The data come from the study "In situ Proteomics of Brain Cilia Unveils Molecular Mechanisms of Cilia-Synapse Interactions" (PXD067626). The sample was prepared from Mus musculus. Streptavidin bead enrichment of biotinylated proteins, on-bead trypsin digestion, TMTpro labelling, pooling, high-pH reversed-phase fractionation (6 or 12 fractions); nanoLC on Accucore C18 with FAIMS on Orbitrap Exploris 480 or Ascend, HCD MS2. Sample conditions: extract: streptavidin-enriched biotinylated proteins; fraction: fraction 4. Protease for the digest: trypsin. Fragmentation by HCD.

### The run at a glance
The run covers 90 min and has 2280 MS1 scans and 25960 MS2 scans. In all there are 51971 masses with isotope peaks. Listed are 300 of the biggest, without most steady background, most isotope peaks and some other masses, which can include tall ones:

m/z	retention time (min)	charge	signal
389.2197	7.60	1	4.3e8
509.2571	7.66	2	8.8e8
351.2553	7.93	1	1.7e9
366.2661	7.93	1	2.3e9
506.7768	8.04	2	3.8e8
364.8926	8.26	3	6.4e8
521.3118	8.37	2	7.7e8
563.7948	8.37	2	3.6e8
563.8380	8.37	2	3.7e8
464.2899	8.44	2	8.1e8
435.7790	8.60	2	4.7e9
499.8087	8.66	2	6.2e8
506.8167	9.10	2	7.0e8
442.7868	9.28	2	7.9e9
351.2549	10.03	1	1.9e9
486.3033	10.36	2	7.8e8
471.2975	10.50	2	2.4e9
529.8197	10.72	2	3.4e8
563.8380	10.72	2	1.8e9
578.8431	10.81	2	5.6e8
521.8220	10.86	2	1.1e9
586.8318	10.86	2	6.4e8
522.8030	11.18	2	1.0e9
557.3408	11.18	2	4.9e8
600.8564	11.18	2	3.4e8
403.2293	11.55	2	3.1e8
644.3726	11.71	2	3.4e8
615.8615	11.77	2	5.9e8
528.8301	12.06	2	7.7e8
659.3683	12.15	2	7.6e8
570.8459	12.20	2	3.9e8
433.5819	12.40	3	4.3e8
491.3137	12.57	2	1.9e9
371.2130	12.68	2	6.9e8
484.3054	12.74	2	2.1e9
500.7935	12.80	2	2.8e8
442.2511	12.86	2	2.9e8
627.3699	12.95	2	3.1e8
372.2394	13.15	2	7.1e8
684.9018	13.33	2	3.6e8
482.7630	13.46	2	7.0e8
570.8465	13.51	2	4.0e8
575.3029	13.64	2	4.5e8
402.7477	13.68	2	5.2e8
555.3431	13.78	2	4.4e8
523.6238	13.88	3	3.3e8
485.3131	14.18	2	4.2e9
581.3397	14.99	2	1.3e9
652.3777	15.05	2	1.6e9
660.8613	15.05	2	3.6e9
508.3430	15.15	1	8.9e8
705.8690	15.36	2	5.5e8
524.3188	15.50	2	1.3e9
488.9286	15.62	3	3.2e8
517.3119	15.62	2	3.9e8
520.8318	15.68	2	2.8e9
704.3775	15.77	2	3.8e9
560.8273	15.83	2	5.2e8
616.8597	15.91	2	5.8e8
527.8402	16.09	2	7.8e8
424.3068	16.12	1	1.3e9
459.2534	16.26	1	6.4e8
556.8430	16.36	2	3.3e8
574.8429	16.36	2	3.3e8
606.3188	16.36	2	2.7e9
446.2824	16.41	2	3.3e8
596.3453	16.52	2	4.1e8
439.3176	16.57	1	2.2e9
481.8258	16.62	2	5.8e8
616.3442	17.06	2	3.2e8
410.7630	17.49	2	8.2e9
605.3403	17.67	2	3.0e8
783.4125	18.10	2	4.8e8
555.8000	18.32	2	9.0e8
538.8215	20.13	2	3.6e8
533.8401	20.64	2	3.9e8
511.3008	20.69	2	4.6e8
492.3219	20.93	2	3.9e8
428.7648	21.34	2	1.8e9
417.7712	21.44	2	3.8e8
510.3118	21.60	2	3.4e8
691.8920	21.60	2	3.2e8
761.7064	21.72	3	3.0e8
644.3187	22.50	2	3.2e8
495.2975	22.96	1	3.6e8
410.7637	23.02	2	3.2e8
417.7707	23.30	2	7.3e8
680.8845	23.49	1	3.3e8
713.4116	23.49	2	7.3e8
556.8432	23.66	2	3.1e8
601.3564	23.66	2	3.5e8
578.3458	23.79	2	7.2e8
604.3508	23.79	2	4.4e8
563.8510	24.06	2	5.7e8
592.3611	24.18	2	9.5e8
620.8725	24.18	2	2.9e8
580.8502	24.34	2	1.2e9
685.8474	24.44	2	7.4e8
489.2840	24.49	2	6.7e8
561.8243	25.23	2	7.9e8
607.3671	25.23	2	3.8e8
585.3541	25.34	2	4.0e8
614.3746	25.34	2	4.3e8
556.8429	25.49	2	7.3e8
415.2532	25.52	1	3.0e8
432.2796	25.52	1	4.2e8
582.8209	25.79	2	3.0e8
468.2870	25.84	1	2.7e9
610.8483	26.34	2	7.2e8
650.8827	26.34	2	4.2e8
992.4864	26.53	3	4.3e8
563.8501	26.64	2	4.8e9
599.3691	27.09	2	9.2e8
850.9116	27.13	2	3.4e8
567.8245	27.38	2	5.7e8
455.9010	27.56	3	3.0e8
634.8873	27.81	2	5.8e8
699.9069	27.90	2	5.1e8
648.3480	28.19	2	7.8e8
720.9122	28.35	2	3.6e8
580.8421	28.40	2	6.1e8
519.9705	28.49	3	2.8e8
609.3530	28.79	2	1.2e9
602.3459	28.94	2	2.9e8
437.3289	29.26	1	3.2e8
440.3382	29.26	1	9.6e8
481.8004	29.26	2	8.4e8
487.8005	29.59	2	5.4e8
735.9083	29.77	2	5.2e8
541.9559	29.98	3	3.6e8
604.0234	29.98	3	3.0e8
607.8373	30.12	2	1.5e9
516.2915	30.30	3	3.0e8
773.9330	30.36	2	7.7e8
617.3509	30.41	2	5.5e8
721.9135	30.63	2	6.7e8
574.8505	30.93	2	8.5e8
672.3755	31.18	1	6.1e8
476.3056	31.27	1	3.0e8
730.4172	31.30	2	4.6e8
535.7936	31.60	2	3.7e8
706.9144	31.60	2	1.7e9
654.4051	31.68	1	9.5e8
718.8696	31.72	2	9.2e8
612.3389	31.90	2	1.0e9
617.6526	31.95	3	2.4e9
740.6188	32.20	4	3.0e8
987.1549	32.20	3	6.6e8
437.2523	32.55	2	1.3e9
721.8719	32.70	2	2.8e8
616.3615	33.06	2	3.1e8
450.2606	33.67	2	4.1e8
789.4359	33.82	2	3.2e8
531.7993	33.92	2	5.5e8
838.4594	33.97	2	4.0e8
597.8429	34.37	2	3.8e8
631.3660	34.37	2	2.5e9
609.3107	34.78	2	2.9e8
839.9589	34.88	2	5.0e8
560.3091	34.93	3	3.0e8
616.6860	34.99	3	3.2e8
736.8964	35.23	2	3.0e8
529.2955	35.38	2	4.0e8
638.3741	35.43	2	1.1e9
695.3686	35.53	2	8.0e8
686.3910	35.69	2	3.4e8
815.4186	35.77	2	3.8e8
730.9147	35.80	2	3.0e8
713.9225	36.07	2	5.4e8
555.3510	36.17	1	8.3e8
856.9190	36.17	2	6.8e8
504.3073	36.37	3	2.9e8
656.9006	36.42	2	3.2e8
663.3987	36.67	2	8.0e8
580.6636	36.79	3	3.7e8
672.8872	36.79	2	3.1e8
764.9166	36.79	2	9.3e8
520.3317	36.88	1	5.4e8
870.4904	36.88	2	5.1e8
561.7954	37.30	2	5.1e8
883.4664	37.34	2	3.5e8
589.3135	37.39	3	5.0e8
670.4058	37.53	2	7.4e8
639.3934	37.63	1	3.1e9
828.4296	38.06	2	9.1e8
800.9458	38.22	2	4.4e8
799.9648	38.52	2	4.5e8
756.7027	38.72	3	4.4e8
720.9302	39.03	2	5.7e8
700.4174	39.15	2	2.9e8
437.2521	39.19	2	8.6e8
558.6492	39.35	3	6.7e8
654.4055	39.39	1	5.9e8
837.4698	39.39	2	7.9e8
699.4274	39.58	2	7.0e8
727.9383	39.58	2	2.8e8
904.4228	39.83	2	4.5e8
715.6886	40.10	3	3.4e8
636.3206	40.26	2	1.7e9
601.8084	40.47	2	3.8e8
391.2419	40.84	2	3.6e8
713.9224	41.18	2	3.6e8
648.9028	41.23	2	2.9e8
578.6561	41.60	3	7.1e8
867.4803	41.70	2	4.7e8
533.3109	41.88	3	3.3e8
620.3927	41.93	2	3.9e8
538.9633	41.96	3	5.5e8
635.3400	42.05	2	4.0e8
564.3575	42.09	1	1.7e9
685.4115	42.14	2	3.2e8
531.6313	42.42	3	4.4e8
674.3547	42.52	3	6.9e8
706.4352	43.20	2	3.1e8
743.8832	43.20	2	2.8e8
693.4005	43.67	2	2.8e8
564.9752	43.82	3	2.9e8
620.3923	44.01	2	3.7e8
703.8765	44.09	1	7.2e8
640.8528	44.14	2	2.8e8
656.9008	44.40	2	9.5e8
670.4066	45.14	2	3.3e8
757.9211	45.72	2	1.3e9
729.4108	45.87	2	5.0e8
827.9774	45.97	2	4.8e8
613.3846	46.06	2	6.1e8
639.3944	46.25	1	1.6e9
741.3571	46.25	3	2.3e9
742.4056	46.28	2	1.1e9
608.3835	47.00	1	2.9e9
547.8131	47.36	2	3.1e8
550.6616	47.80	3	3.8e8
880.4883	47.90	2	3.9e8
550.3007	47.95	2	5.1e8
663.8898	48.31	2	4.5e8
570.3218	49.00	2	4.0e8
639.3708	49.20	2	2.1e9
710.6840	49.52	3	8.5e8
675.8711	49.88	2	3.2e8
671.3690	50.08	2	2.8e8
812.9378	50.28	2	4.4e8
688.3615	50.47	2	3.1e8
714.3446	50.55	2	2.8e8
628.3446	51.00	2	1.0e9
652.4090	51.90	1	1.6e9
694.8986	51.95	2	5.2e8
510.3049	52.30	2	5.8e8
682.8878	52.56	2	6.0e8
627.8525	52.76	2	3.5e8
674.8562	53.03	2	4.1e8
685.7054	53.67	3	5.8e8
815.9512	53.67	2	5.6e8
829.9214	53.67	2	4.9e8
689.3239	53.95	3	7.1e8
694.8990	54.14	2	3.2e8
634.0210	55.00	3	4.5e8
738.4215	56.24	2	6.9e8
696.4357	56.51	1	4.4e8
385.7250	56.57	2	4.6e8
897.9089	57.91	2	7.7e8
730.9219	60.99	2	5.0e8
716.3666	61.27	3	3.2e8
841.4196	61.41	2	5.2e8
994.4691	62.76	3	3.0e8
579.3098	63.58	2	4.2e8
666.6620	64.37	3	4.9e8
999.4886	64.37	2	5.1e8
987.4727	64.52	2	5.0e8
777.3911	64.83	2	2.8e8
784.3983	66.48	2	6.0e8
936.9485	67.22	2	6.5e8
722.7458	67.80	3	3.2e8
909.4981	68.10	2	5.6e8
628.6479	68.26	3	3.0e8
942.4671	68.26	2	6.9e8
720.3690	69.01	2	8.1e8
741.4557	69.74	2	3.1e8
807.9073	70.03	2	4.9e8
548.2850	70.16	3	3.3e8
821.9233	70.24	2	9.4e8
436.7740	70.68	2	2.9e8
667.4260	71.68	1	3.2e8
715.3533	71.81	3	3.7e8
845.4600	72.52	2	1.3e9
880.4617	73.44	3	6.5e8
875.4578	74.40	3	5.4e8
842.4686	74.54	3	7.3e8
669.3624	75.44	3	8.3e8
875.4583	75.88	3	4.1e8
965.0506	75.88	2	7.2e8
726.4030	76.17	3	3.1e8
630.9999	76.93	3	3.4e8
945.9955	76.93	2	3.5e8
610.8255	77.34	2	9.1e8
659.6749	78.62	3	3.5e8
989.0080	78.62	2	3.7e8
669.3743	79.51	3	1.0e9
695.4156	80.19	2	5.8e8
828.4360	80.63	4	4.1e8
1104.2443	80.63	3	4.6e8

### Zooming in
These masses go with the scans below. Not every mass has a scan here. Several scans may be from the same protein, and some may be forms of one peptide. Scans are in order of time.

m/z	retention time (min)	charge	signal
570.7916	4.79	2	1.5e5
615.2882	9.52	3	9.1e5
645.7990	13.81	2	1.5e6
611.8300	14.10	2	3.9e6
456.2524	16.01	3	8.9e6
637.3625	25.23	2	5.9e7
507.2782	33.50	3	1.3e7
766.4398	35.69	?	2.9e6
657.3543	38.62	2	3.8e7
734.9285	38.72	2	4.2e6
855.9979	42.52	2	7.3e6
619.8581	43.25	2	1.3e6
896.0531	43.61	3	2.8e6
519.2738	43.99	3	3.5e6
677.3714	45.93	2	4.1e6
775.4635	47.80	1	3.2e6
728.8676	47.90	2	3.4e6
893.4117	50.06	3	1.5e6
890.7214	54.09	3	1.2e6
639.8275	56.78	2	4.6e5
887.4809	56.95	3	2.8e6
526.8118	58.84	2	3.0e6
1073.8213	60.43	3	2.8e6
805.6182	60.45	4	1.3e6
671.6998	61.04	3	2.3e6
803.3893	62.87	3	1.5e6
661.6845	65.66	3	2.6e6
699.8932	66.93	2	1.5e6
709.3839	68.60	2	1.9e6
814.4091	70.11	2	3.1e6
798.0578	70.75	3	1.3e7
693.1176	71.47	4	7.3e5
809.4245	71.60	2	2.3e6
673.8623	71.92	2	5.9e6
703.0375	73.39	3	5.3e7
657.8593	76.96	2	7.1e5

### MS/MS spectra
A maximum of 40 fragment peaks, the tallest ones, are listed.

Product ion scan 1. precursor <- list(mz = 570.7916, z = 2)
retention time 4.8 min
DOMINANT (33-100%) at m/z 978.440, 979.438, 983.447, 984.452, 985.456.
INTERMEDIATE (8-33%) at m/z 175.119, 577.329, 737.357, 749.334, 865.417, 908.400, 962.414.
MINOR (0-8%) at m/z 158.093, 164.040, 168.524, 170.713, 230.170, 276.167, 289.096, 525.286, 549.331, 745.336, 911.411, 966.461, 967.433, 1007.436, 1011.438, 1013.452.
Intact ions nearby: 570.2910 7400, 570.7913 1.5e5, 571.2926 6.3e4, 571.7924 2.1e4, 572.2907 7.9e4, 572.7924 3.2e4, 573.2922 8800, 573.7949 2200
Peptide: (tmtpro)-SGQC(cam)QTR 0.85
Assignments:
158.09	y1-NH3
175.12	y1
276.17	y2
549.33	a3
577.33	b3
737.36	b4
749.33	y6
865.42	b5
966.46	b6

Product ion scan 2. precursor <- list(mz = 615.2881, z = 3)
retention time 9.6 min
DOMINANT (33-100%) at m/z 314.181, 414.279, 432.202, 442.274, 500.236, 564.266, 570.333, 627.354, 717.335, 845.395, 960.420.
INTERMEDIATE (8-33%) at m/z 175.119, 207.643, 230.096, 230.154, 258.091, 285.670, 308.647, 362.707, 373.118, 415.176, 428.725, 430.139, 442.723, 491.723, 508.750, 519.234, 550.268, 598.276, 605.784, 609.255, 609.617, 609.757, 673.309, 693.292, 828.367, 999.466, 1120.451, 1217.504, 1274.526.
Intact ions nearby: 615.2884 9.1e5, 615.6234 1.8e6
Peptide: (tmtpro)-HQGPC(cam)DQTPSPC(cam)R 0.99
Assignments:
175.12	y1
230.10	int(PC(cam)-CO)
258.09	int(PC(cam))
285.67	b2++
308.65	y5++
314.18	b3++
362.71	b4++
373.12	int(PC(cam)D)
414.28	a1
415.18	y3-NH3
430.14	int(GPC(cam)D)
432.20	y3
442.27	b1
442.72	b5++
491.72	b6-NH3++
500.24	b6++
519.23	y4
564.27	b7++
570.33	b2
598.28	y5-H2O
605.78	b8-H2O++
609.26	y10++
609.62	precursor-NH3+++
609.76	y10++ isotope
627.35	b3
717.34	y6
828.37	y7-NH3
845.40	y7
960.42	y8
999.47	b6
1120.45	y9
1217.50	y10
1274.53	y11

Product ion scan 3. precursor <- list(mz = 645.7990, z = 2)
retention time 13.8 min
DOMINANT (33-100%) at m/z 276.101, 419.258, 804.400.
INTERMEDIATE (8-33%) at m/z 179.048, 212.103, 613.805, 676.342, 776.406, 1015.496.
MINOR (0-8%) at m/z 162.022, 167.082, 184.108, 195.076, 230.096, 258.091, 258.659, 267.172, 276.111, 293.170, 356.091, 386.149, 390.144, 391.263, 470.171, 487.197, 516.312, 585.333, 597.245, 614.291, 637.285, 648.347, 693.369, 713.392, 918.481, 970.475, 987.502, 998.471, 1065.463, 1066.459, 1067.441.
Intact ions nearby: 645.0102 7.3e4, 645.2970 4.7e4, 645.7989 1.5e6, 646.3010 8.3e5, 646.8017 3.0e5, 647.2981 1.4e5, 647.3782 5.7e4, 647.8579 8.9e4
Peptide: (tmtpro)-NPC(cam)QPNPC(cam) 0.99
Assignments:
179.05	y1
184.11	int(PN-CO)
212.10	int(PN)
258.09	y2-H2O
276.10	y2
386.15	int(PC(cam)Q)
390.14	y3
391.26	a1
419.26	b1
470.17	y4-NH3
487.20	y4
516.31	b2
597.25	int(PC(cam)QPN)
637.29	precursor-NH3++
648.35	a3
676.34	b3
776.41	a4
804.40	b4
987.50	a6
998.47	b6-NH3
1015.50	b6

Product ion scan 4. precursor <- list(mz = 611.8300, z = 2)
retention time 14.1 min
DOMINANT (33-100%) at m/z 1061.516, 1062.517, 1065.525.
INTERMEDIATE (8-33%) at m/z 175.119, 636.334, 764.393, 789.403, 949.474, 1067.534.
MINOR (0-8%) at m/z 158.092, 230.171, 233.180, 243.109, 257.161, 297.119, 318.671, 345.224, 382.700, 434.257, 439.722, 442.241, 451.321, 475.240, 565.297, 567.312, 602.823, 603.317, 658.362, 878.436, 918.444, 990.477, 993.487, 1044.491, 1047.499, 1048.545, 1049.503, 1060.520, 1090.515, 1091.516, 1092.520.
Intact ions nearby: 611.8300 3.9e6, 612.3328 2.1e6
Peptide: (tmtpro)-EMAQNAVR 0.99
Assignments:
158.09	y1-NH3
175.12	y1
257.16	y2-NH3
345.22	y3
434.26	b1
442.24	y4-NH3
565.30	b2
602.82	precursor-H2O++
603.32	precursor-NH3++
636.33	b3
658.36	y6
764.39	b4
789.40	y7
878.44	b5
949.47	b6
1048.55	b7

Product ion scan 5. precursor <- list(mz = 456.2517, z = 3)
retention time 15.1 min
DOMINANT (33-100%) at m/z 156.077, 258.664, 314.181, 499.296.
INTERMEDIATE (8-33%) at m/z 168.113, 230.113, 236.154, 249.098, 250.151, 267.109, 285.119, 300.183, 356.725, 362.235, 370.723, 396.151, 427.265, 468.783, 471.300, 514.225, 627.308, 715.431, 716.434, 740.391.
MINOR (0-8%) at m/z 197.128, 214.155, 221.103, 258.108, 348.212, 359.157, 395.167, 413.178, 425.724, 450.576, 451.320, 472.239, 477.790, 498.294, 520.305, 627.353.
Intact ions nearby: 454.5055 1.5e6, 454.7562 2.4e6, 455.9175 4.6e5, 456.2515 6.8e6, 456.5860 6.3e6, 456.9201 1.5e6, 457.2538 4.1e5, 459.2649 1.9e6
Peptide: (tmtpro)-GHQLLTQEH 0.99
Assignments:
156.08	y1
230.11	int(TQ)
250.15	b2++
258.11	int(QE)
267.11	y2-H2O
285.12	y2
314.18	b3++
359.16	int(TQE)
362.24	b1
370.72	b4++
395.17	y3-H2O
396.15	y3-NH3
413.18	y3
425.72	y7-H2O++
427.27	b5++
450.58	precursor-NH3+++
468.78	b6-H2O++
471.30	a2
472.24	int(LTQE)
477.79	b6++
499.30	b2
514.23	y4
627.31	y5
627.35	b3
740.39	y6

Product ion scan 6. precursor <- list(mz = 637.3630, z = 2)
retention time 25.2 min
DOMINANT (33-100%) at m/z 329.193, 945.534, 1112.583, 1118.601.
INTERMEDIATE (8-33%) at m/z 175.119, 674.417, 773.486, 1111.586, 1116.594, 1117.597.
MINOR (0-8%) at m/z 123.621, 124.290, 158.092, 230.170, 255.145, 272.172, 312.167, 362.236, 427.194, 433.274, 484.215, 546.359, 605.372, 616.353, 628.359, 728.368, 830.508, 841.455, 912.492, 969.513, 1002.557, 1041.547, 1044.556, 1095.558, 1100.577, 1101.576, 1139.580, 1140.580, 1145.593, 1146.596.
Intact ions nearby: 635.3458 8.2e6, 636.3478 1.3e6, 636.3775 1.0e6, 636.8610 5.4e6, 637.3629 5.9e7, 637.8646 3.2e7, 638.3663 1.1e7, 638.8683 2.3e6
Peptide: (tmtpro)-GALQVGDGPR 0.99
Assignments:
158.09	y1-NH3
175.12	y1
255.15	y2-NH3
272.17	y2
312.17	y3-NH3
329.19	y3
362.24	b1
427.19	y4-NH3
433.27	b2
484.22	y5-NH3
546.36	b3
628.36	precursor-H2O++
674.42	b4
728.37	y7
773.49	b5
830.51	b6
841.46	y8
912.49	y9
945.53	b7
1002.56	b8

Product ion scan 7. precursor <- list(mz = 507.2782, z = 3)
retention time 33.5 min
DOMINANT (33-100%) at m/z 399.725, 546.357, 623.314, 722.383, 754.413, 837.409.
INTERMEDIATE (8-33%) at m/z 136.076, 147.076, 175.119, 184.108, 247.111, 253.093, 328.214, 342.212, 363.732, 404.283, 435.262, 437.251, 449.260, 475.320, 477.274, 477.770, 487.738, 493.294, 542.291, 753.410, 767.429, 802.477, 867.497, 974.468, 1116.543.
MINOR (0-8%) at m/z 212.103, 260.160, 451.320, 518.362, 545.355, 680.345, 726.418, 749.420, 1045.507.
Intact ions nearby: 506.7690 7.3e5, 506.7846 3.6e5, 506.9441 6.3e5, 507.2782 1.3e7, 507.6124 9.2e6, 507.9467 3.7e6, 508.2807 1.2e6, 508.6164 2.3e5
Peptide: (tmtpro)-VAAHDVGEYVR 0.99
Assignments:
136.08	Imm-Y
175.12	y1
253.09	int(HD)
342.21	b4++
399.73	b5++
404.28	b1
437.25	y3
449.26	b6++
475.32	b2
477.77	b7++
487.74	y8++
518.36	a3
542.29	b8++
546.36	b3
623.31	y5
722.38	y6
837.41	y7
974.47	y8
1045.51	y9
1116.54	y10

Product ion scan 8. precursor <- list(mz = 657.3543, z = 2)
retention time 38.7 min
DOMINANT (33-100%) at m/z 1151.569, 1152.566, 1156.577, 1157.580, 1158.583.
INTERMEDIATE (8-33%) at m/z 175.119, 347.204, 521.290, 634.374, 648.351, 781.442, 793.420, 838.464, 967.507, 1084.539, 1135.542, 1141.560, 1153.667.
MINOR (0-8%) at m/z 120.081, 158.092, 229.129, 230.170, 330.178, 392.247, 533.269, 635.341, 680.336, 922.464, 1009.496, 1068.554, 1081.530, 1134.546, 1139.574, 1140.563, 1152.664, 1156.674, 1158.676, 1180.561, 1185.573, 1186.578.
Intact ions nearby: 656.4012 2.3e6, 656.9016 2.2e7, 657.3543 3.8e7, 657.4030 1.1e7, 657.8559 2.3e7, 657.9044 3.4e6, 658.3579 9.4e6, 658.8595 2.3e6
Peptide: (tmtpro)-SELFGETAR 0.99
Assignments:
120.08	Imm-F
158.09	y1-NH3
175.12	y1
229.13	y2-NH3
330.18	y3-NH3
347.20	y3
392.25	b1
521.29	b2
533.27	y5
634.37	b3
648.35	precursor-H2O++
680.34	y6
781.44	b4
793.42	y7
838.46	b5
922.46	y8
967.51	b6
1068.55	b7

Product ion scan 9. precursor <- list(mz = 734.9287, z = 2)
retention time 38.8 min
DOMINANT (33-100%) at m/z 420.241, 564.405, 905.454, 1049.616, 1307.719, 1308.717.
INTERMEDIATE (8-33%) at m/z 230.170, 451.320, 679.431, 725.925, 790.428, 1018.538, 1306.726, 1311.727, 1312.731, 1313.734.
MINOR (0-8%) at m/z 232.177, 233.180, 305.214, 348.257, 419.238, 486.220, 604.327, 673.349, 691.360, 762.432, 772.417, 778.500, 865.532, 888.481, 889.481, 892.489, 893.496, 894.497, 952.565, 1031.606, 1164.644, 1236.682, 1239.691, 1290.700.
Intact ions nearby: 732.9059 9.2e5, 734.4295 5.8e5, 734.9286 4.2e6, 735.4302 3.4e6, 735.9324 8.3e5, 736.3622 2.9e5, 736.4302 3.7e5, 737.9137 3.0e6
Peptide: (tmtpro)-DPSSVDIK(tmtpro) 0.99
Assignments:
305.21	tag ion
420.24	b1
451.32	y1
486.22	int(PSSVD)
564.41	y2
604.33	b3
673.35	b4-H2O
679.43	y3
691.36	b4
725.93	precursor-H2O++
762.43	a5
772.42	b5-H2O
778.50	y4
790.43	b5
865.53	y5
905.45	b6
952.57	y6
1018.54	b7
1031.61	y7-H2O
1049.62	y7

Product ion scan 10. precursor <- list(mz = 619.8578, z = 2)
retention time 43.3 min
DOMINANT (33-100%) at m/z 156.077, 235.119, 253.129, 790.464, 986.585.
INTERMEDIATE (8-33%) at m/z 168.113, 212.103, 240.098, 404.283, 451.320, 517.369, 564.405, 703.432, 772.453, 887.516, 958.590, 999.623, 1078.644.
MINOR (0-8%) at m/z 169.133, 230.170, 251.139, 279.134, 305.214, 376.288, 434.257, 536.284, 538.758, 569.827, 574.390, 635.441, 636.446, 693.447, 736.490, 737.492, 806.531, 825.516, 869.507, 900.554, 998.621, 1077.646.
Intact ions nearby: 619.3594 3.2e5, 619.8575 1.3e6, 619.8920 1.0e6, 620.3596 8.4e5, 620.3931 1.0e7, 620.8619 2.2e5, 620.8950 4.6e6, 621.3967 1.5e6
Peptide: (tmtpro)-VLGESPVPH 0.99
Assignments:
156.08	y1
235.12	y2-H2O
253.13	y2
305.21	tag ion
376.29	a1
404.28	b1
517.37	b2
536.28	y5
574.39	b3
703.43	b4
772.45	b5-H2O
790.46	b5
869.51	b6-H2O
887.52	b6
958.59	a7
986.59	b7

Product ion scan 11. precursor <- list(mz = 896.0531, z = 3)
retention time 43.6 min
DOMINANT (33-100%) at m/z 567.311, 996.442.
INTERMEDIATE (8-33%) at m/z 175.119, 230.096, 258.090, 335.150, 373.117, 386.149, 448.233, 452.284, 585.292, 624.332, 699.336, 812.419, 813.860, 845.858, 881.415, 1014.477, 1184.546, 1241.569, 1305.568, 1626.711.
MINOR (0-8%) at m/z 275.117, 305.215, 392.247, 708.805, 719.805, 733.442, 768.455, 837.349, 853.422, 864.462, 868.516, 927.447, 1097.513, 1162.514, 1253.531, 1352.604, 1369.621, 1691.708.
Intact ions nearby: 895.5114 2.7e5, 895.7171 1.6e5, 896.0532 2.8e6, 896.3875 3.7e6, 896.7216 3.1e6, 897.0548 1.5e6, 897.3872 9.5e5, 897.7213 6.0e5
Peptide: (tmtpro)-FDGPC(cam)DPC(cam)QGSM(ox)SDLNHIC(cam)R 0.99
Assignments:
175.12	y1
230.10	int(PC(cam)-CO)
258.09	int(PC(cam))
305.22	tag ion
335.15	y2
373.12	int(PC(cam)D)
386.15	int(PC(cam)Q)
448.23	y3
452.28	b1
567.31	b2
585.29	y4
624.33	b3
699.34	y5
708.81	y12-NH3++
812.42	y6
813.86	y14-CH4SO++
837.35	y14-NH3++
845.86	y14++
853.42	a5
881.42	b5
927.45	y7
996.44	b6
1014.48	y8
1097.51	y9-CH4SO
1184.55	y10-CH4SO
1241.57	y11-CH4SO
1253.53	b8
1305.57	y11
1369.62	y12-CH4SO
1626.71	y14-CH4SO

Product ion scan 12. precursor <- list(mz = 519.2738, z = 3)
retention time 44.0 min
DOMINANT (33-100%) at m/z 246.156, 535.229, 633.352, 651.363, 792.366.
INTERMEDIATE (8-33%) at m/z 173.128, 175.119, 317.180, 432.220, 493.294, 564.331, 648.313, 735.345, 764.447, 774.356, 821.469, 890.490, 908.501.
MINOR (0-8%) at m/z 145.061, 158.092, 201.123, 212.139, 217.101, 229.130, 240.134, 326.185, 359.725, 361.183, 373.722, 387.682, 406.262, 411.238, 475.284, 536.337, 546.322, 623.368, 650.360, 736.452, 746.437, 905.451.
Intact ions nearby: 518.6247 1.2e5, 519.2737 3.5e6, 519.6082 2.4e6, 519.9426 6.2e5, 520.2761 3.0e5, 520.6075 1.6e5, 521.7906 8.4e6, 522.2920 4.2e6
Peptide: (tmtpro)-TSASIGSLCADAR 0.99
Assignments:
145.06	int(GS)
158.09	y1-NH3
173.13	int(SI-CO)
175.12	y1
201.12	int(SI)
217.10	int(LC)
229.13	y2-NH3
246.16	y2
361.18	y3
387.68	y8-H2O++
406.26	b1
432.22	y4
475.28	b2-H2O
493.29	b2
535.23	y5
536.34	a3
546.32	b3-H2O
564.33	b3
623.37	a4
633.35	b4-H2O
648.31	y6
651.36	b4
735.35	y7
736.45	a5
746.44	b5-H2O
764.45	b5
774.36	y8-H2O
792.37	y8
821.47	b6
890.49	b7-H2O
905.45	y9
908.50	b7

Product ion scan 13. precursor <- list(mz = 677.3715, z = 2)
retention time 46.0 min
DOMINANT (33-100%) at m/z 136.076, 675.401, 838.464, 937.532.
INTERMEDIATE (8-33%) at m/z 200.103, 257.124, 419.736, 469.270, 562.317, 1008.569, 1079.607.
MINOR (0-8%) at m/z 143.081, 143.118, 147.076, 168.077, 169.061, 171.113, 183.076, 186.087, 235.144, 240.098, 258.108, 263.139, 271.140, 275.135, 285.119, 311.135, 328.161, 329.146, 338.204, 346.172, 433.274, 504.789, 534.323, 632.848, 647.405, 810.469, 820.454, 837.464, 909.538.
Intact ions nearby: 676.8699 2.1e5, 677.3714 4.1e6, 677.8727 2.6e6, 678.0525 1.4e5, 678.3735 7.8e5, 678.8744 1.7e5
Peptide: (tmtpro)-QELYVAAQGA 0.99
Assignments:
136.08	Imm-Y
143.08	int(AA)
143.12	int(VA-CO)
147.08	y2
171.11	int(VA)
186.09	int(QG)
200.10	int(AQ)
235.14	int(YV-CO)
257.12	y3-H2O
258.11	y3-NH3
263.14	int(YV)
271.14	int(AAQ)
275.14	y3
328.16	y4-H2O
329.15	y4-NH3
346.17	y4
433.27	b1
534.32	a2
562.32	b2
647.41	a3
675.40	b3
810.47	a4
820.45	b4-H2O
838.46	b4
909.54	a5
937.53	b5
1008.57	b6
1079.61	b7

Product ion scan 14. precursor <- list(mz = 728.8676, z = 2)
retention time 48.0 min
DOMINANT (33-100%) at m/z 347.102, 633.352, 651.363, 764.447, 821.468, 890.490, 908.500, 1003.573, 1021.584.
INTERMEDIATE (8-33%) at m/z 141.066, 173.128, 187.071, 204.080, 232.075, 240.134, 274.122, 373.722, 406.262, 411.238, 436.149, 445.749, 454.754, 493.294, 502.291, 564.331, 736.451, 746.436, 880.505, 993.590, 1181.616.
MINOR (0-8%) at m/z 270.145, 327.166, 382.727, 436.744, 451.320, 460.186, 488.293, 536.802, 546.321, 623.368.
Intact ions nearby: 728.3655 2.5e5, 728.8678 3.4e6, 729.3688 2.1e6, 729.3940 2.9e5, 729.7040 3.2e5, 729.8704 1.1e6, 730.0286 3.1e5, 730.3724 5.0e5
Compared with scan 12, the neutral mass is about 99.08 Da lighter. Shared peaks include scan 12's b1, b2, b3, b4, b5, b6 and b7. Moved by the same mass: that scan's y5 to 436.15 (y4 here).
Peptide: (tmtpro)-TSASIGSLC(cam)ADA 0.99
Assignments:
187.07	y2-H2O
204.08	int(C(cam)A-CO)
232.08	int(C(cam)A)
274.12	int(LC(cam))
347.10	int(C(cam)AD)
406.26	b1
436.15	y4
460.19	int(LC(cam)AD)
493.29	b2
546.32	b3-H2O
564.33	b3
623.37	a4
633.35	b4-H2O
651.36	b4
736.45	a5
746.44	b5-H2O
764.45	b5
821.47	b6
880.51	a7
890.49	b7-H2O
908.50	b7
993.59	a8
1003.57	b8-H2O
1021.58	b8
1181.62	b9

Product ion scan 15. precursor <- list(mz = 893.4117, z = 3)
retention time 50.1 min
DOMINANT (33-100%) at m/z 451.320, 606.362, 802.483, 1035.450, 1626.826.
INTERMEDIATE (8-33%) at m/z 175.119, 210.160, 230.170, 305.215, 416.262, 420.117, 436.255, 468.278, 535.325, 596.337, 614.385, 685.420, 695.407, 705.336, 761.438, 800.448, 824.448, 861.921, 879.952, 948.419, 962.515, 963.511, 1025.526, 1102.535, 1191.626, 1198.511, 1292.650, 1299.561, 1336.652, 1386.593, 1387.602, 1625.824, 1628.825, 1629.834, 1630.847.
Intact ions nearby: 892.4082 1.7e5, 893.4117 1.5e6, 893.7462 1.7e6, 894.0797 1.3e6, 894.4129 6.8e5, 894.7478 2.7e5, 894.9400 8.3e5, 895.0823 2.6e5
Peptide: (tmtpro)-MVAPVC(cam)GSDASTYSNEC(cam)ELQR 0.99
Assignments:
175.12	y1
305.22	tag ion
416.26	y3
420.12	int(C(cam)GSD)
436.26	b1
535.33	b2
606.36	b3
705.34	y5
802.48	b5
948.42	y7
962.52	b6
1035.45	y8
1198.51	y9
1299.56	y10
1386.59	y11
1387.60	y11 isotope

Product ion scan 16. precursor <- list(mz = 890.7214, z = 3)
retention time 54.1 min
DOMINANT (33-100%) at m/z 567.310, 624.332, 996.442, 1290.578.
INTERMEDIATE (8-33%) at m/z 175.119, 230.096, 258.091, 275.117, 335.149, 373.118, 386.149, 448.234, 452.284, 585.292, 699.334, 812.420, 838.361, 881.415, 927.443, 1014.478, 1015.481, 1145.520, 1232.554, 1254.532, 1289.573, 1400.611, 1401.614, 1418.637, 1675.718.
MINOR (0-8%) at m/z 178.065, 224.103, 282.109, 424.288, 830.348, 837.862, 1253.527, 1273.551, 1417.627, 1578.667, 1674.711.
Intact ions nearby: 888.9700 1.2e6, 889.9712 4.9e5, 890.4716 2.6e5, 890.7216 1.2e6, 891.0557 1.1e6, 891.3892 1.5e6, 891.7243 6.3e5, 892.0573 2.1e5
Against scan 11, the neutral mass is about 16.00 Da lighter. Recurring here: that scan's y1, y2, y3, y4, y5, y6, y7 and y8. Moved by the same mass, divided by the ion's charge: scan 11's y11 to 1289.57, y14++ to 837.86.
Peptide: (tmtpro)-FDGPC(cam)DPC(cam)QGSMSDLNHIC(cam)R 0.99
Assignments:
175.12	y1
230.10	int(PC(cam)-CO)
258.09	int(PC(cam))
335.15	y2
373.12	int(PC(cam)D)
386.15	int(PC(cam)Q)
424.29	a1
448.23	y3
452.28	b1
567.31	b2
585.29	y4
624.33	b3
699.33	y5
812.42	y6
837.86	y14++
881.42	b5
927.44	y7
996.44	b6
1014.48	y8
1015.48	y8 isotope
1145.52	y9
1232.55	y10
1253.53	b8
1289.57	y11
1290.58	y11 isotope
1400.61	y12-NH3
1401.61	y12-NH3 isotope
1417.63	y12
1418.64	y12 isotope
1674.71	y14
1675.72	y14 isotope

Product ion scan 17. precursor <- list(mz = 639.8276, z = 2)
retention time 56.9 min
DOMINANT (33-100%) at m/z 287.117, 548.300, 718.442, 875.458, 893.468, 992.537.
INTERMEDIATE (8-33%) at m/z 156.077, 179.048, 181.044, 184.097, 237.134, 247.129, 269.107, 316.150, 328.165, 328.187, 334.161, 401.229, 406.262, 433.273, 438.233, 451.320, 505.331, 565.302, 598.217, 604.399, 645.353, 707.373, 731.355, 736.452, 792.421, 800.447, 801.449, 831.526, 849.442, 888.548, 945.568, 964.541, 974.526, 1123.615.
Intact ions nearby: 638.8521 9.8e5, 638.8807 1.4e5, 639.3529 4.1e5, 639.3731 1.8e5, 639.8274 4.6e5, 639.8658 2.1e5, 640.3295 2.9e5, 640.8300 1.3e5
Peptide: (tmtpro)-QDPFTVHM 0.99
Assignments:
237.13	int(VH)
269.11	y2-H2O
287.12	y2
433.27	b1
548.30	b2
565.30	b7++
645.35	b3
731.36	y6
792.42	b4
875.46	b5-H2O
893.47	b5
964.54	a6
974.53	b6-H2O
992.54	b6

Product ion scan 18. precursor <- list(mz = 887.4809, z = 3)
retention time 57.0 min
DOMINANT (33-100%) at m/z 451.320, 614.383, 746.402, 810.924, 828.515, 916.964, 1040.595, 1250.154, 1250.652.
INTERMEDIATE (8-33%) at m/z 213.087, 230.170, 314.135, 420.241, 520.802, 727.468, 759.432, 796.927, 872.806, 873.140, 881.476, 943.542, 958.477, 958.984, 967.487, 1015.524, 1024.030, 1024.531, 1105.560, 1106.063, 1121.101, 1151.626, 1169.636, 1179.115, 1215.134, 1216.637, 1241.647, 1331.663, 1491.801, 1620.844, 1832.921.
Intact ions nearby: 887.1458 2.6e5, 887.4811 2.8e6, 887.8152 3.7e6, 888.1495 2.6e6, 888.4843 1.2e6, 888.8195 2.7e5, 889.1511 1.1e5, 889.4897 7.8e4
Peptide: (tmtpro)-DVTRPTITTSDEPDTLYK(tmtpro) 0.90
Assignments:
213.09	int(PD)
314.14	int(PDT)
420.24	b1
451.32	y1
520.80	y6++
614.38	y2
727.47	y3
746.40	b11++
759.43	b4-NH3
810.92	b12++
828.52	y4
881.48	precursor-H2O+++
916.96	b14++
943.54	y5
958.48	b15-H2O++
958.98	b15-H2O++ isotope
967.49	b15++
1015.52	b16-NH3++
1024.03	b16++
1024.53	b16++ isotope
1040.60	y6
1105.56	b17++
1106.06	b17++ isotope
1121.10	y17++
1151.63	y7-H2O
1169.64	y7
1491.80	b11
1620.84	b12
1832.92	b14

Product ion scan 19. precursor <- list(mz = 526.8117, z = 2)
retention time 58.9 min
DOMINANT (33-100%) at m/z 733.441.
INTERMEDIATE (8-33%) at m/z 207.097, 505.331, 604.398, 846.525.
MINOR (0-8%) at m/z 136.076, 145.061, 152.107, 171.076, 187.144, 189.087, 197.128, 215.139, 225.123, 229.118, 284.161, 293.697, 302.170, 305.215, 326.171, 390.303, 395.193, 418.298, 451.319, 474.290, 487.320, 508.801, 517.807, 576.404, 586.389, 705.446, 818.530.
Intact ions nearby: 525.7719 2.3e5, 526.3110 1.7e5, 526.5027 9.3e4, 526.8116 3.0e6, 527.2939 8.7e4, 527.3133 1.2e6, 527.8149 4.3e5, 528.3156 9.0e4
Peptide: (tmtpro)-LSVELTS 0.98
Assignments:
187.14	int(LT-CO)
189.09	y2-H2O
197.13	int(LT-H2O)
207.10	y2
215.14	int(LT)
229.12	int(VE)
302.17	y3-H2O
305.22	tag ion
390.30	a1
418.30	b1
487.32	b2-H2O
505.33	b2
517.81	precursor-H2O++
576.40	a3
586.39	b3-H2O
604.40	b3
705.45	a4
733.44	b4
818.53	a5
846.53	b5

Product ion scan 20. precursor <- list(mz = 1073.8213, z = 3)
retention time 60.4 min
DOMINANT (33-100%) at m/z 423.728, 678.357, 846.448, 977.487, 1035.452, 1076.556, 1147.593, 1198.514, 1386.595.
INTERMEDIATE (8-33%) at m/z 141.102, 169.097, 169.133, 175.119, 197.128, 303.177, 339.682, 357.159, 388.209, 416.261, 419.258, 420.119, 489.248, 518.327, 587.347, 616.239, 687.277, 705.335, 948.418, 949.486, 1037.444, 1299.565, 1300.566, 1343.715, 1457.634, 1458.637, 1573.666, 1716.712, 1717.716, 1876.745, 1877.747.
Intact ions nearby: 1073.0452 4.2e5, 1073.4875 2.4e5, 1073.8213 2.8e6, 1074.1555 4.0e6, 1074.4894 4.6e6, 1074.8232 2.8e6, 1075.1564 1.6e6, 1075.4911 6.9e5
Compared with scan 15, the neutral mass is about 541.23 Da heavier. The peaks in common include scan 15's y1, y3, y5, y7, y8, y9, y10 and y11. Shifted by that mass: that scan's b1 to 977.49 (b6 here), b2 to 1076.56 (b7 here), b3 to 1147.59 (b8 here), b5 to 1343.72 (b10 here).
Peptide: (tmtpro)-NVC(cam)PAMVAPVC(cam)GSDASTYSNEC(cam)ELQR 0.99
Assignments:
141.10	int(PA-CO)
169.10	int(PA)
169.13	int(PV-CO)
175.12	y1
197.13	int(PV)
303.18	y2
357.16	int(VC(cam)P)
416.26	y3
419.26	b1
420.12	int(C(cam)GSD)
518.33	b2
616.24	int(PVC(cam)GSD)
678.36	b3
705.34	y5
846.45	b5
948.42	y7
949.49	a6
977.49	b6
1035.45	y8
1076.56	b7
1147.59	b8
1198.51	y9
1299.57	y10
1300.57	y10 isotope
1343.72	b10
1386.60	y11
1457.63	y12
1458.64	y12 isotope
1716.71	y15
1717.72	y15 isotope
1876.75	y16
1877.75	y16 isotope

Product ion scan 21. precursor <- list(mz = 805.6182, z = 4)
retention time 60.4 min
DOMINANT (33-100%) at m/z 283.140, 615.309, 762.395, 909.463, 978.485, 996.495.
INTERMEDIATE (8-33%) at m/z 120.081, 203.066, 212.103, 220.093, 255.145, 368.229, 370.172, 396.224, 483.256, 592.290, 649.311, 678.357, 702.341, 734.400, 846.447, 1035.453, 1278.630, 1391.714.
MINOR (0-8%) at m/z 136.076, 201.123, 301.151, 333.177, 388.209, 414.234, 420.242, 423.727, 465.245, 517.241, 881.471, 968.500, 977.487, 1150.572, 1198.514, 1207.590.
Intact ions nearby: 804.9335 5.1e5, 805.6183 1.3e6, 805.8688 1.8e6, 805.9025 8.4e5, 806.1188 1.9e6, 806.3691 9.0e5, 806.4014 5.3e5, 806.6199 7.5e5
Same neutral mass as scan 20, in a different charge state and at about the same time. Shared peaks include that scan's b3, b5, b6, y8 and y9.
Peptide: (tmtpro)-NVC(cam)PAMVAPVC(cam)GSDASTYSNEC(cam)ELQR 0.60
Assignments:
136.08	Imm-Y
678.36	b3
846.45	b5
977.49	b6
1035.45	y8
1198.51	y9

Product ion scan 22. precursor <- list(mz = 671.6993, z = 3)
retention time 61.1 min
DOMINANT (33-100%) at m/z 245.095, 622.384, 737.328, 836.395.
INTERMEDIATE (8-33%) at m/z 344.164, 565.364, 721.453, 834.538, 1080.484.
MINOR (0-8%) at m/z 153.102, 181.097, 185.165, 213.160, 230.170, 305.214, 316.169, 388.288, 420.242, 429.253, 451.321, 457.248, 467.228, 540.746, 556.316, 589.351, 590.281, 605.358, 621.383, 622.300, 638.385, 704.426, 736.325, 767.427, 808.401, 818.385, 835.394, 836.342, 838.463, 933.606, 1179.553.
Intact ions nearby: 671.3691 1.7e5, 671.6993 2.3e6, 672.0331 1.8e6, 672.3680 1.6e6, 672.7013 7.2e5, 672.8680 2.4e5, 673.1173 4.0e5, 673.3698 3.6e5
Peptide: (tmtpro)-DSDDVPM(ox)VLVGNK(tmtpro) 0.99
Assignments:
185.17	int(VL-CO)
213.16	int(VL)
245.10	int(PM(ox))
305.21	tag ion
344.16	int(VPM(ox))
420.24	b1
451.32	y1
457.25	int(PM(ox)VL)
556.32	int(PM(ox)VLV)
565.36	y2
589.35	y8++
605.36	y3-NH3
622.30	b3
622.38	y3
704.43	y4-NH3
721.45	y4
737.33	b4
808.40	a5
818.39	b5-H2O
834.54	y5
836.40	b5
933.61	y6
1080.48	b7
1179.55	b8

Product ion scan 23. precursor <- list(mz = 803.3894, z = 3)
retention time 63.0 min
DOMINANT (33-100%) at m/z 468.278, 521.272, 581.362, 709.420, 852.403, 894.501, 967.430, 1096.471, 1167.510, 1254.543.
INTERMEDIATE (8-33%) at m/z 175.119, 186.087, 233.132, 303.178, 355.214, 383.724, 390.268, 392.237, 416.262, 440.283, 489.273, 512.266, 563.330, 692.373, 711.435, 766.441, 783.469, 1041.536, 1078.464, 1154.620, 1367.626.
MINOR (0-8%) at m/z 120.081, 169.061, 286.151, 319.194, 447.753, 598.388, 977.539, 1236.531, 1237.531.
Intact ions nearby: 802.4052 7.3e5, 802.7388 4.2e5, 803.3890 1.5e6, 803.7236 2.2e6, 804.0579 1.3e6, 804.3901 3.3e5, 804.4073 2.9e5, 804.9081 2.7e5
Peptide: (tmtpro)-YLQGQM(ox)ISAEDC(cam)EFIQR 0.99
Assignments:
120.08	Imm-F
175.12	y1
186.09	int(QG)
286.15	y2-NH3
303.18	y2
416.26	y3
440.28	a1
468.28	b1
563.33	y4
581.36	b2
692.37	y5
709.42	b3
766.44	b4
852.40	y6
894.50	b5
967.43	y7
977.54	b6-CH4SO
1041.54	b6
1078.46	y8-H2O
1096.47	y8
1154.62	b7
1167.51	y9
1236.53	y10-H2O
1237.53	y10-H2O isotope
1254.54	y10
1367.63	y11

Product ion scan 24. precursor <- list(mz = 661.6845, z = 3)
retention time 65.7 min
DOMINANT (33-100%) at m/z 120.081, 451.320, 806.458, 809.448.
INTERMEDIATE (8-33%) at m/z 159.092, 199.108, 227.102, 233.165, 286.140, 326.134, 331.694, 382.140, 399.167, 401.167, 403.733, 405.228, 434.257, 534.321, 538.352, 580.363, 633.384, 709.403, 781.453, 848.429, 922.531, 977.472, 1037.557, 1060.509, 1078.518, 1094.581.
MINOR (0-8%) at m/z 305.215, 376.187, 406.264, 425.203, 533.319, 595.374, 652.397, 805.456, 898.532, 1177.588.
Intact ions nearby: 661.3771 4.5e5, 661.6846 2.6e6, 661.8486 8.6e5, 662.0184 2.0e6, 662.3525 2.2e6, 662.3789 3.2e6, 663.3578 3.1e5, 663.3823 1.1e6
Peptide: (tmtpro)-EPMWETVPEEK(tmtpro) 0.99
Assignments:
159.09	Imm-W
199.11	int(PE-CO)
227.10	int(PE)
305.22	tag ion
403.73	y4++
406.26	a1
434.26	b1
451.32	y1
580.36	y2
709.40	y3
806.46	y4
848.43	b4
977.47	b5
1060.51	b6-H2O
1078.52	b6
1177.59	b7

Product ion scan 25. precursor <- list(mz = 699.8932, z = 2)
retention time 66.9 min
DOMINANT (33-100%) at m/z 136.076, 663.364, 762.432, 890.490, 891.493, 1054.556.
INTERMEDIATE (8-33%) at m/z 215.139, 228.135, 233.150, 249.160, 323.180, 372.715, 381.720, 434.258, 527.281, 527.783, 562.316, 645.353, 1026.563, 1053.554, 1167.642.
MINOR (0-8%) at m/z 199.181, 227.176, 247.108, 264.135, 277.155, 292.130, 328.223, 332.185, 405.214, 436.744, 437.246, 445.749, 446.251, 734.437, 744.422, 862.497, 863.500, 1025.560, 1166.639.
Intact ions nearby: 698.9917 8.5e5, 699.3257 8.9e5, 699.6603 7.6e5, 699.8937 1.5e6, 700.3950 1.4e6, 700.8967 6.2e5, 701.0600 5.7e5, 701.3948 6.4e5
Peptide: (tmtpro)-EQTVQYILT 0.99
Assignments:
136.08	Imm-Y
199.18	int(IL-CO)
215.14	y2-H2O
227.18	int(IL)
228.14	int(VQ)
233.15	y2
249.16	int(YI-CO)
264.14	int(QY-CO)
277.16	int(YI)
292.13	int(QY)
328.22	y3-H2O
405.21	int(QYI)
434.26	b1
562.32	b2
645.35	b3-H2O
663.36	b3
734.44	a4
744.42	b4-H2O
762.43	b4
862.50	a5
890.49	b5
1025.56	a6
1053.55	b6
1166.64	b7

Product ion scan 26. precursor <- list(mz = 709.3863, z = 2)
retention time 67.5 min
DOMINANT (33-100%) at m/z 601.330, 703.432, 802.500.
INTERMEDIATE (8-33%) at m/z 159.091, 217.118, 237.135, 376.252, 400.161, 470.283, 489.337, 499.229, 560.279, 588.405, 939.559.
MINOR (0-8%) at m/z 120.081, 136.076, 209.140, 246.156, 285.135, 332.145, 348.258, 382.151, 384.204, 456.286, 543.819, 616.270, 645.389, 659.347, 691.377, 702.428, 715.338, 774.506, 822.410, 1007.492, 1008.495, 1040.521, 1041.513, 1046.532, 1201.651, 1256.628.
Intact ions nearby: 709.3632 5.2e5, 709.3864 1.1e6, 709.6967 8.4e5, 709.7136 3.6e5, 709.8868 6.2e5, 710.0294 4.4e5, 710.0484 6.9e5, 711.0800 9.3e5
Peptide: (tmtpro)-AIVDVHFDPT 0.99
Assignments:
120.08	Imm-F
209.14	int(VH-CO)
217.12	y2
237.14	int(VH)
285.14	int(HF)
332.15	y3
348.26	a1
376.25	b1
384.20	int(VHF)
400.16	int(HFD)
470.28	b6++
489.34	b2
499.23	int(DVHF)
543.82	b7++
588.41	b3
601.33	b8++
616.27	y5
703.43	b4
715.34	y6
774.51	a5
802.50	b5
939.56	b6
1201.65	b8

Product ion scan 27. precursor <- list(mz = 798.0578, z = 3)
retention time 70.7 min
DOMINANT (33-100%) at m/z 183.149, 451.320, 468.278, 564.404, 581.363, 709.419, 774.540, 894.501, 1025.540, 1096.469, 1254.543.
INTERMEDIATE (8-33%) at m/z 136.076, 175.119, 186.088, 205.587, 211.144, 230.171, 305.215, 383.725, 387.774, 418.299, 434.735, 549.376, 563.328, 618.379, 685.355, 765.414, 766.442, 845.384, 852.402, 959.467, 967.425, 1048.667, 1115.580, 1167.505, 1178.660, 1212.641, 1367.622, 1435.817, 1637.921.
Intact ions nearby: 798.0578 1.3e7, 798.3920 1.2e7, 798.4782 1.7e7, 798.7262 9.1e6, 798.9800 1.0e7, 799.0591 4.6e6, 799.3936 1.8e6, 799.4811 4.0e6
Against scan 23, the neutral mass is about 15.99 Da lighter. The peaks in common include scan 23's y1, y4, y6, y7, y8, y9, y10 and y11. Moved by the same mass: that scan's b6 to 1025.54.
Peptide: (tmtpro)-YLQGQMISAEDC(cam)EFIQR 0.99
Assignments:
136.08	Imm-Y
175.12	y1
186.09	int(QG)
305.22	tag ion
468.28	b1
563.33	y4
581.36	b2
709.42	b3
766.44	b4
852.40	y6
894.50	b5
967.43	y7
1025.54	b6
1096.47	y8
1167.51	y9
1254.54	y10
1367.62	y11

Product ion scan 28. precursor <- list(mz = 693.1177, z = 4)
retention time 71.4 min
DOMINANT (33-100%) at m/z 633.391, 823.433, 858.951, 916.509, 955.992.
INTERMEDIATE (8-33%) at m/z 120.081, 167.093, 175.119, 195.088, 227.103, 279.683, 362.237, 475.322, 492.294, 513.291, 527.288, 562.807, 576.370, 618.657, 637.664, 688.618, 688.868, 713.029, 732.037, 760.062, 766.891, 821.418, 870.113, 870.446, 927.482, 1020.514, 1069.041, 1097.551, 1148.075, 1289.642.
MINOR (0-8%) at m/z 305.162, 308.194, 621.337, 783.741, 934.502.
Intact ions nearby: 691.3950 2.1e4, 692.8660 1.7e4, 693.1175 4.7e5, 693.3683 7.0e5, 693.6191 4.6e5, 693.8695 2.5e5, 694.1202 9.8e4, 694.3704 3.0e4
Peptide: (tmtpro)-GITGPEGHALSRPEELEAEAVFR 0.99
Assignments:
120.08	Imm-F
167.09	int(GH-CO)
175.12	y1
195.09	int(GH)
227.10	int(PE)
305.16	y2-NH3
362.24	b1
475.32	b2
492.29	y4
527.29	b8++
562.81	b9++
576.37	b3
618.66	y16+++
621.34	y5
633.39	b4
637.66	y17+++
688.62	precursor-H2O++++
688.87	precursor-NH3++++
713.03	y19+++
732.04	y20+++
760.06	b19+++
766.89	y13++
783.74	b20+++
821.42	y7
823.43	y14++
858.95	y15++
916.51	b7
927.48	y16++
934.50	y8
955.99	y17++
1020.51	y18++
1069.04	y19++
1097.55	y20++
1148.08	y21++
1289.64	y11

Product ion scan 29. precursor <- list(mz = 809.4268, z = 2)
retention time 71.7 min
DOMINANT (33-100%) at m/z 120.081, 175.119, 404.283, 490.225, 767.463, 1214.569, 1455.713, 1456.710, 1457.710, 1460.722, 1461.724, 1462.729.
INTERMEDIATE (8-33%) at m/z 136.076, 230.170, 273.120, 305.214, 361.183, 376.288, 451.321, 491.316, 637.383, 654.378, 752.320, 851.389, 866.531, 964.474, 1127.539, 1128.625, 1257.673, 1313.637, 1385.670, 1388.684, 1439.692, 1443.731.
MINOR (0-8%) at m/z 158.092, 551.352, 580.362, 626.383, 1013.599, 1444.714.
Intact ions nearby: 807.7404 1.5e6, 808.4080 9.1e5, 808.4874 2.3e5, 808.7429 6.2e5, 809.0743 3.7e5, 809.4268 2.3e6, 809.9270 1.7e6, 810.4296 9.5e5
Peptide: (tmtpro)-VSYLVFDEADR 0.99
Assignments:
120.08	Imm-F
136.08	Imm-Y
158.09	y1-NH3
175.12	y1
273.12	y2-NH3
305.21	tag ion
361.18	y3
376.29	a1
404.28	b1
490.23	y4
491.32	b2
626.38	a3
654.38	b3
752.32	y6
767.46	b4
851.39	y7
866.53	b5
964.47	y8
1013.60	b6
1127.54	y9
1128.63	b7
1214.57	y10
1257.67	b8
1443.73	b10

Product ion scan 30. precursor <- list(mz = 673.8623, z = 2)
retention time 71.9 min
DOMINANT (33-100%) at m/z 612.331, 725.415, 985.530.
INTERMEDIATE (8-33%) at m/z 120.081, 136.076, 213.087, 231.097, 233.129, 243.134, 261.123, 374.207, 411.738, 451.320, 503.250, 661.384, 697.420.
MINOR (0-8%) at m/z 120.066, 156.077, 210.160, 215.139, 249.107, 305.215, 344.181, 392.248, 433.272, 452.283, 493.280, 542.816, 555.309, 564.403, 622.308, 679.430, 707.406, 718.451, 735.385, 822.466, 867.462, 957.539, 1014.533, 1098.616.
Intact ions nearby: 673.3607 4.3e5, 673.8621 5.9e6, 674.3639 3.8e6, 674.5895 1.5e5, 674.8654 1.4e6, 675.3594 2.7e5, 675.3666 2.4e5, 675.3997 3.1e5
Peptide: (tmtpro)-SYGIPYIET 0.99
Assignments:
120.07	y1
136.08	Imm-Y
215.14	int(IE-CO)
231.10	y2-H2O
233.13	int(PY-CO)
243.13	int(IE)
249.11	y2
261.12	int(PY)
305.22	tag ion
344.18	y3-H2O
374.21	int(IPY)
392.25	b1
503.25	int(PYIE)
555.31	b2
612.33	b3
622.31	y5
697.42	a4
707.41	b4-H2O
725.42	b4
735.39	y6
822.47	b5
957.54	a6
985.53	b6
1098.62	b7

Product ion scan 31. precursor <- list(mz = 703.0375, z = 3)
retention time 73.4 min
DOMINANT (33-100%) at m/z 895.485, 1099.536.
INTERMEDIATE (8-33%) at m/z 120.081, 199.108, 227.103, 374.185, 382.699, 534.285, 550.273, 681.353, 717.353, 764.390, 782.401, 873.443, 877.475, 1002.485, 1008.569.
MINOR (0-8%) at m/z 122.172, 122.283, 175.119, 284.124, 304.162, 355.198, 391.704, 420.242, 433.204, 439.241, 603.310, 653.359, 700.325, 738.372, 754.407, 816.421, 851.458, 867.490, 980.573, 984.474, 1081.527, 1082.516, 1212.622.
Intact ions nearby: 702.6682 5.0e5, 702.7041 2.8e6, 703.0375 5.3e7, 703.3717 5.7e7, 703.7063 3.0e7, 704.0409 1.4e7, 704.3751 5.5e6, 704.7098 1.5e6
Peptide: (tmtpro)-DNFTLIPEGVNGIEER 0.99
Assignments:
120.08	Imm-F
175.12	y1
199.11	int(PE-CO)
227.10	int(PE)
284.12	int(PEG)
304.16	y2
420.24	b1
433.20	y3
534.29	b2
550.27	y10++
603.31	y5
653.36	a3
681.35	b3
700.33	y6-NH3
717.35	y6
754.41	a4
764.39	b4-H2O
782.40	b4
816.42	y7
867.49	a5
873.44	y8
877.48	b5-H2O
895.49	b5
980.57	a6
984.47	y9-H2O
1002.49	y9
1008.57	b6
1081.53	y10-H2O
1082.52	y10-NH3
1099.54	y10
1212.62	y11

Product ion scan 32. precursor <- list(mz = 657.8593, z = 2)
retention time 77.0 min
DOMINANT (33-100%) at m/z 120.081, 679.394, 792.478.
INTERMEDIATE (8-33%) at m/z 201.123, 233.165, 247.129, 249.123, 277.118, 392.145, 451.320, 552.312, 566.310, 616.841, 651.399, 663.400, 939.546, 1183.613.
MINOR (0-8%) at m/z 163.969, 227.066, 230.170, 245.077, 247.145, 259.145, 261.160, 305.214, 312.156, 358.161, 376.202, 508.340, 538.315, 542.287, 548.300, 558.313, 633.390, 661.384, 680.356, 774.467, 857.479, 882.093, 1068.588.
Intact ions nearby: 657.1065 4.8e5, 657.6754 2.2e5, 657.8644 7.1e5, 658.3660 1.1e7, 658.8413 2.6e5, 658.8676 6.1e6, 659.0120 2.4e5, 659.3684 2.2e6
Peptide: (tmtpro)-SSSIIFEDI 0.99
Assignments:
120.08	Imm-F
201.12	int(SI)
227.07	int(ED-H2O)
233.17	int(IF-CO)
245.08	int(ED)
247.13	y2
249.12	int(FE-CO)
261.16	int(IF)
277.12	int(FE)
305.21	tag ion
358.16	y3-H2O
392.15	int(FED)
538.32	a3
548.30	b3-H2O
566.31	b3
651.40	a4
661.38	b4-H2O
679.39	b4
774.47	b5-H2O
792.48	b5
939.55	b6
1068.59	b7
1183.61	b8

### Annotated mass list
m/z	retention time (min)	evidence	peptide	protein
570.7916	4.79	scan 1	(tmtpro)-SGQC(cam)QTR	Agrn
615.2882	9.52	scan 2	(tmtpro)-HQGPC(cam)DQTPSPC(cam)R	Agrn
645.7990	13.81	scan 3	(tmtpro)-NPC(cam)QPNPC(cam)	Agrn
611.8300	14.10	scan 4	(tmtpro)-EMAQNAVR	Ctnnb1
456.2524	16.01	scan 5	(tmtpro)-GHQLLTQEH	Agrn
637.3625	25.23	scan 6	(tmtpro)-GALQVGDGPR	Agrn
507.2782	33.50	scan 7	(tmtpro)-VAAHDVGEYVR	Atp6v1h
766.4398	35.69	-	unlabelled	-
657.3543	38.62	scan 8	(tmtpro)-SELFGETAR	Agrn
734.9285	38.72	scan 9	(tmtpro)-DPSSVDIK(tmtpro)	Ptpn1
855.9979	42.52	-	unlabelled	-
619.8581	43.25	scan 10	(tmtpro)-VLGESPVPH	a variant or close relative of Agrn
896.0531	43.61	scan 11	(tmtpro)-FDGPC(cam)DPC(cam)QGSM(ox)SDLNHIC(cam)R	Agrn
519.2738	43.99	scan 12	(tmtpro)-TSASIGSLCADAR	Plp1
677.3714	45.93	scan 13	(tmtpro)-QELYVAAQGA	Agrn
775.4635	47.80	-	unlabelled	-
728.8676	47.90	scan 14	(tmtpro)-TSASIGSLC(cam)ADA	Plp1
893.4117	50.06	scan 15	(tmtpro)-MVAPVC(cam)GSDASTYSNEC(cam)ELQR	Agrn
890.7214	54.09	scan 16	(tmtpro)-FDGPC(cam)DPC(cam)QGSMSDLNHIC(cam)R	Agrn
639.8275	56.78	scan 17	(tmtpro)-QDPFTVHM	Atp6v1h
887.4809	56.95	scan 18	(tmtpro)-DVTRPTITTSDEPDTLYK(tmtpro)	Mrps10
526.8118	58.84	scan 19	(tmtpro)-LSVELTS	Ctnnb1
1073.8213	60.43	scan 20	(tmtpro)-NVC(cam)PAMVAPVC(cam)GSDASTYSNEC(cam)ELQR	Agrn
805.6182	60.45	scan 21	(tmtpro)-NVC(cam)PAMVAPVC(cam)GSDASTYSNEC(cam)ELQR (uncertain)	Agrn, if the peptide is right
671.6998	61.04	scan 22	(tmtpro)-DSDDVPM(ox)VLVGNK(tmtpro)	Hras (or a close relative)
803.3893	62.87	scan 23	(tmtpro)-YLQGQM(ox)ISAEDC(cam)EFIQR	Atp6v1h
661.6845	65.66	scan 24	(tmtpro)-EPMWETVPEEK(tmtpro)	Mrps10
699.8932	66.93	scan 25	(tmtpro)-EQTVQYILT	Atp6v1h
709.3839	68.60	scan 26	(tmtpro)-AIVDVHFDPT	Agrn
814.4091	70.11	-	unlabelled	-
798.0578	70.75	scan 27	(tmtpro)-YLQGQMISAEDC(cam)EFIQR	Atp6v1h
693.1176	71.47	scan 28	(tmtpro)-GITGPEGHALSRPEELEAEAVFR	Crmp1
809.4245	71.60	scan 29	(tmtpro)-VSYLVFDEADR	Ddx42
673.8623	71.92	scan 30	(tmtpro)-SYGIPYIET	Hras
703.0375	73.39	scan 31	(tmtpro)-DNFTLIPEGVNGIEER	Crmp1 (or a close relative)
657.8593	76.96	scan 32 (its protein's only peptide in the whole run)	(tmtpro)-SSSIIFEDI	Lmbrd2 (rests on one peptide)

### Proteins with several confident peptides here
- Scans 1, 2, 3, 5, 6, 8, 10, 11, 13, 15, 16, 20 and 26: 12 peptides of Agrin (Agrn, A2ASQ1) or of its close relatives. Scan 21 may belong here too.
- Scans 4 and 19: 2 peptides of Catenin beta-1 (Ctnnb1, Q02248). These scans cover residues 479-486 and 674-680 of its 781 residues.
- Scans 7, 17, 23, 25 and 27: 4 peptides of V-type proton ATPase subunit H (Atp6v1h, Q8BVE3). These scans cover residues 36-52, 87-95, 133-140 and 409-419 of its 483 residues.
- Scans 12 and 14: 2 peptides of Myelin proteolipid protein (Plp1, P60202). These scans cover residues 193-205 of its 277 residues.
- Scans 18 and 24: 2 peptides of Small ribosomal subunit protein uS10m (Mrps10, Q80ZK0). These scans cover residues 16-33 and 145-155 of its 160 residues.
- Scans 22 and 30: 2 peptides of GTPase HRas (Hras, Q61411). These scans cover residues 105-117 and 136-144 of its 189 residues. 1 of the peptides could also come from a close relative.
- Scans 28 and 31: 2 peptides of Dihydropyrimidinase-related protein 1 (Crmp1, P97427). These scans cover residues 216-238 and 346-361 of its 572 residues. 1 of the peptides could also come from a close relative.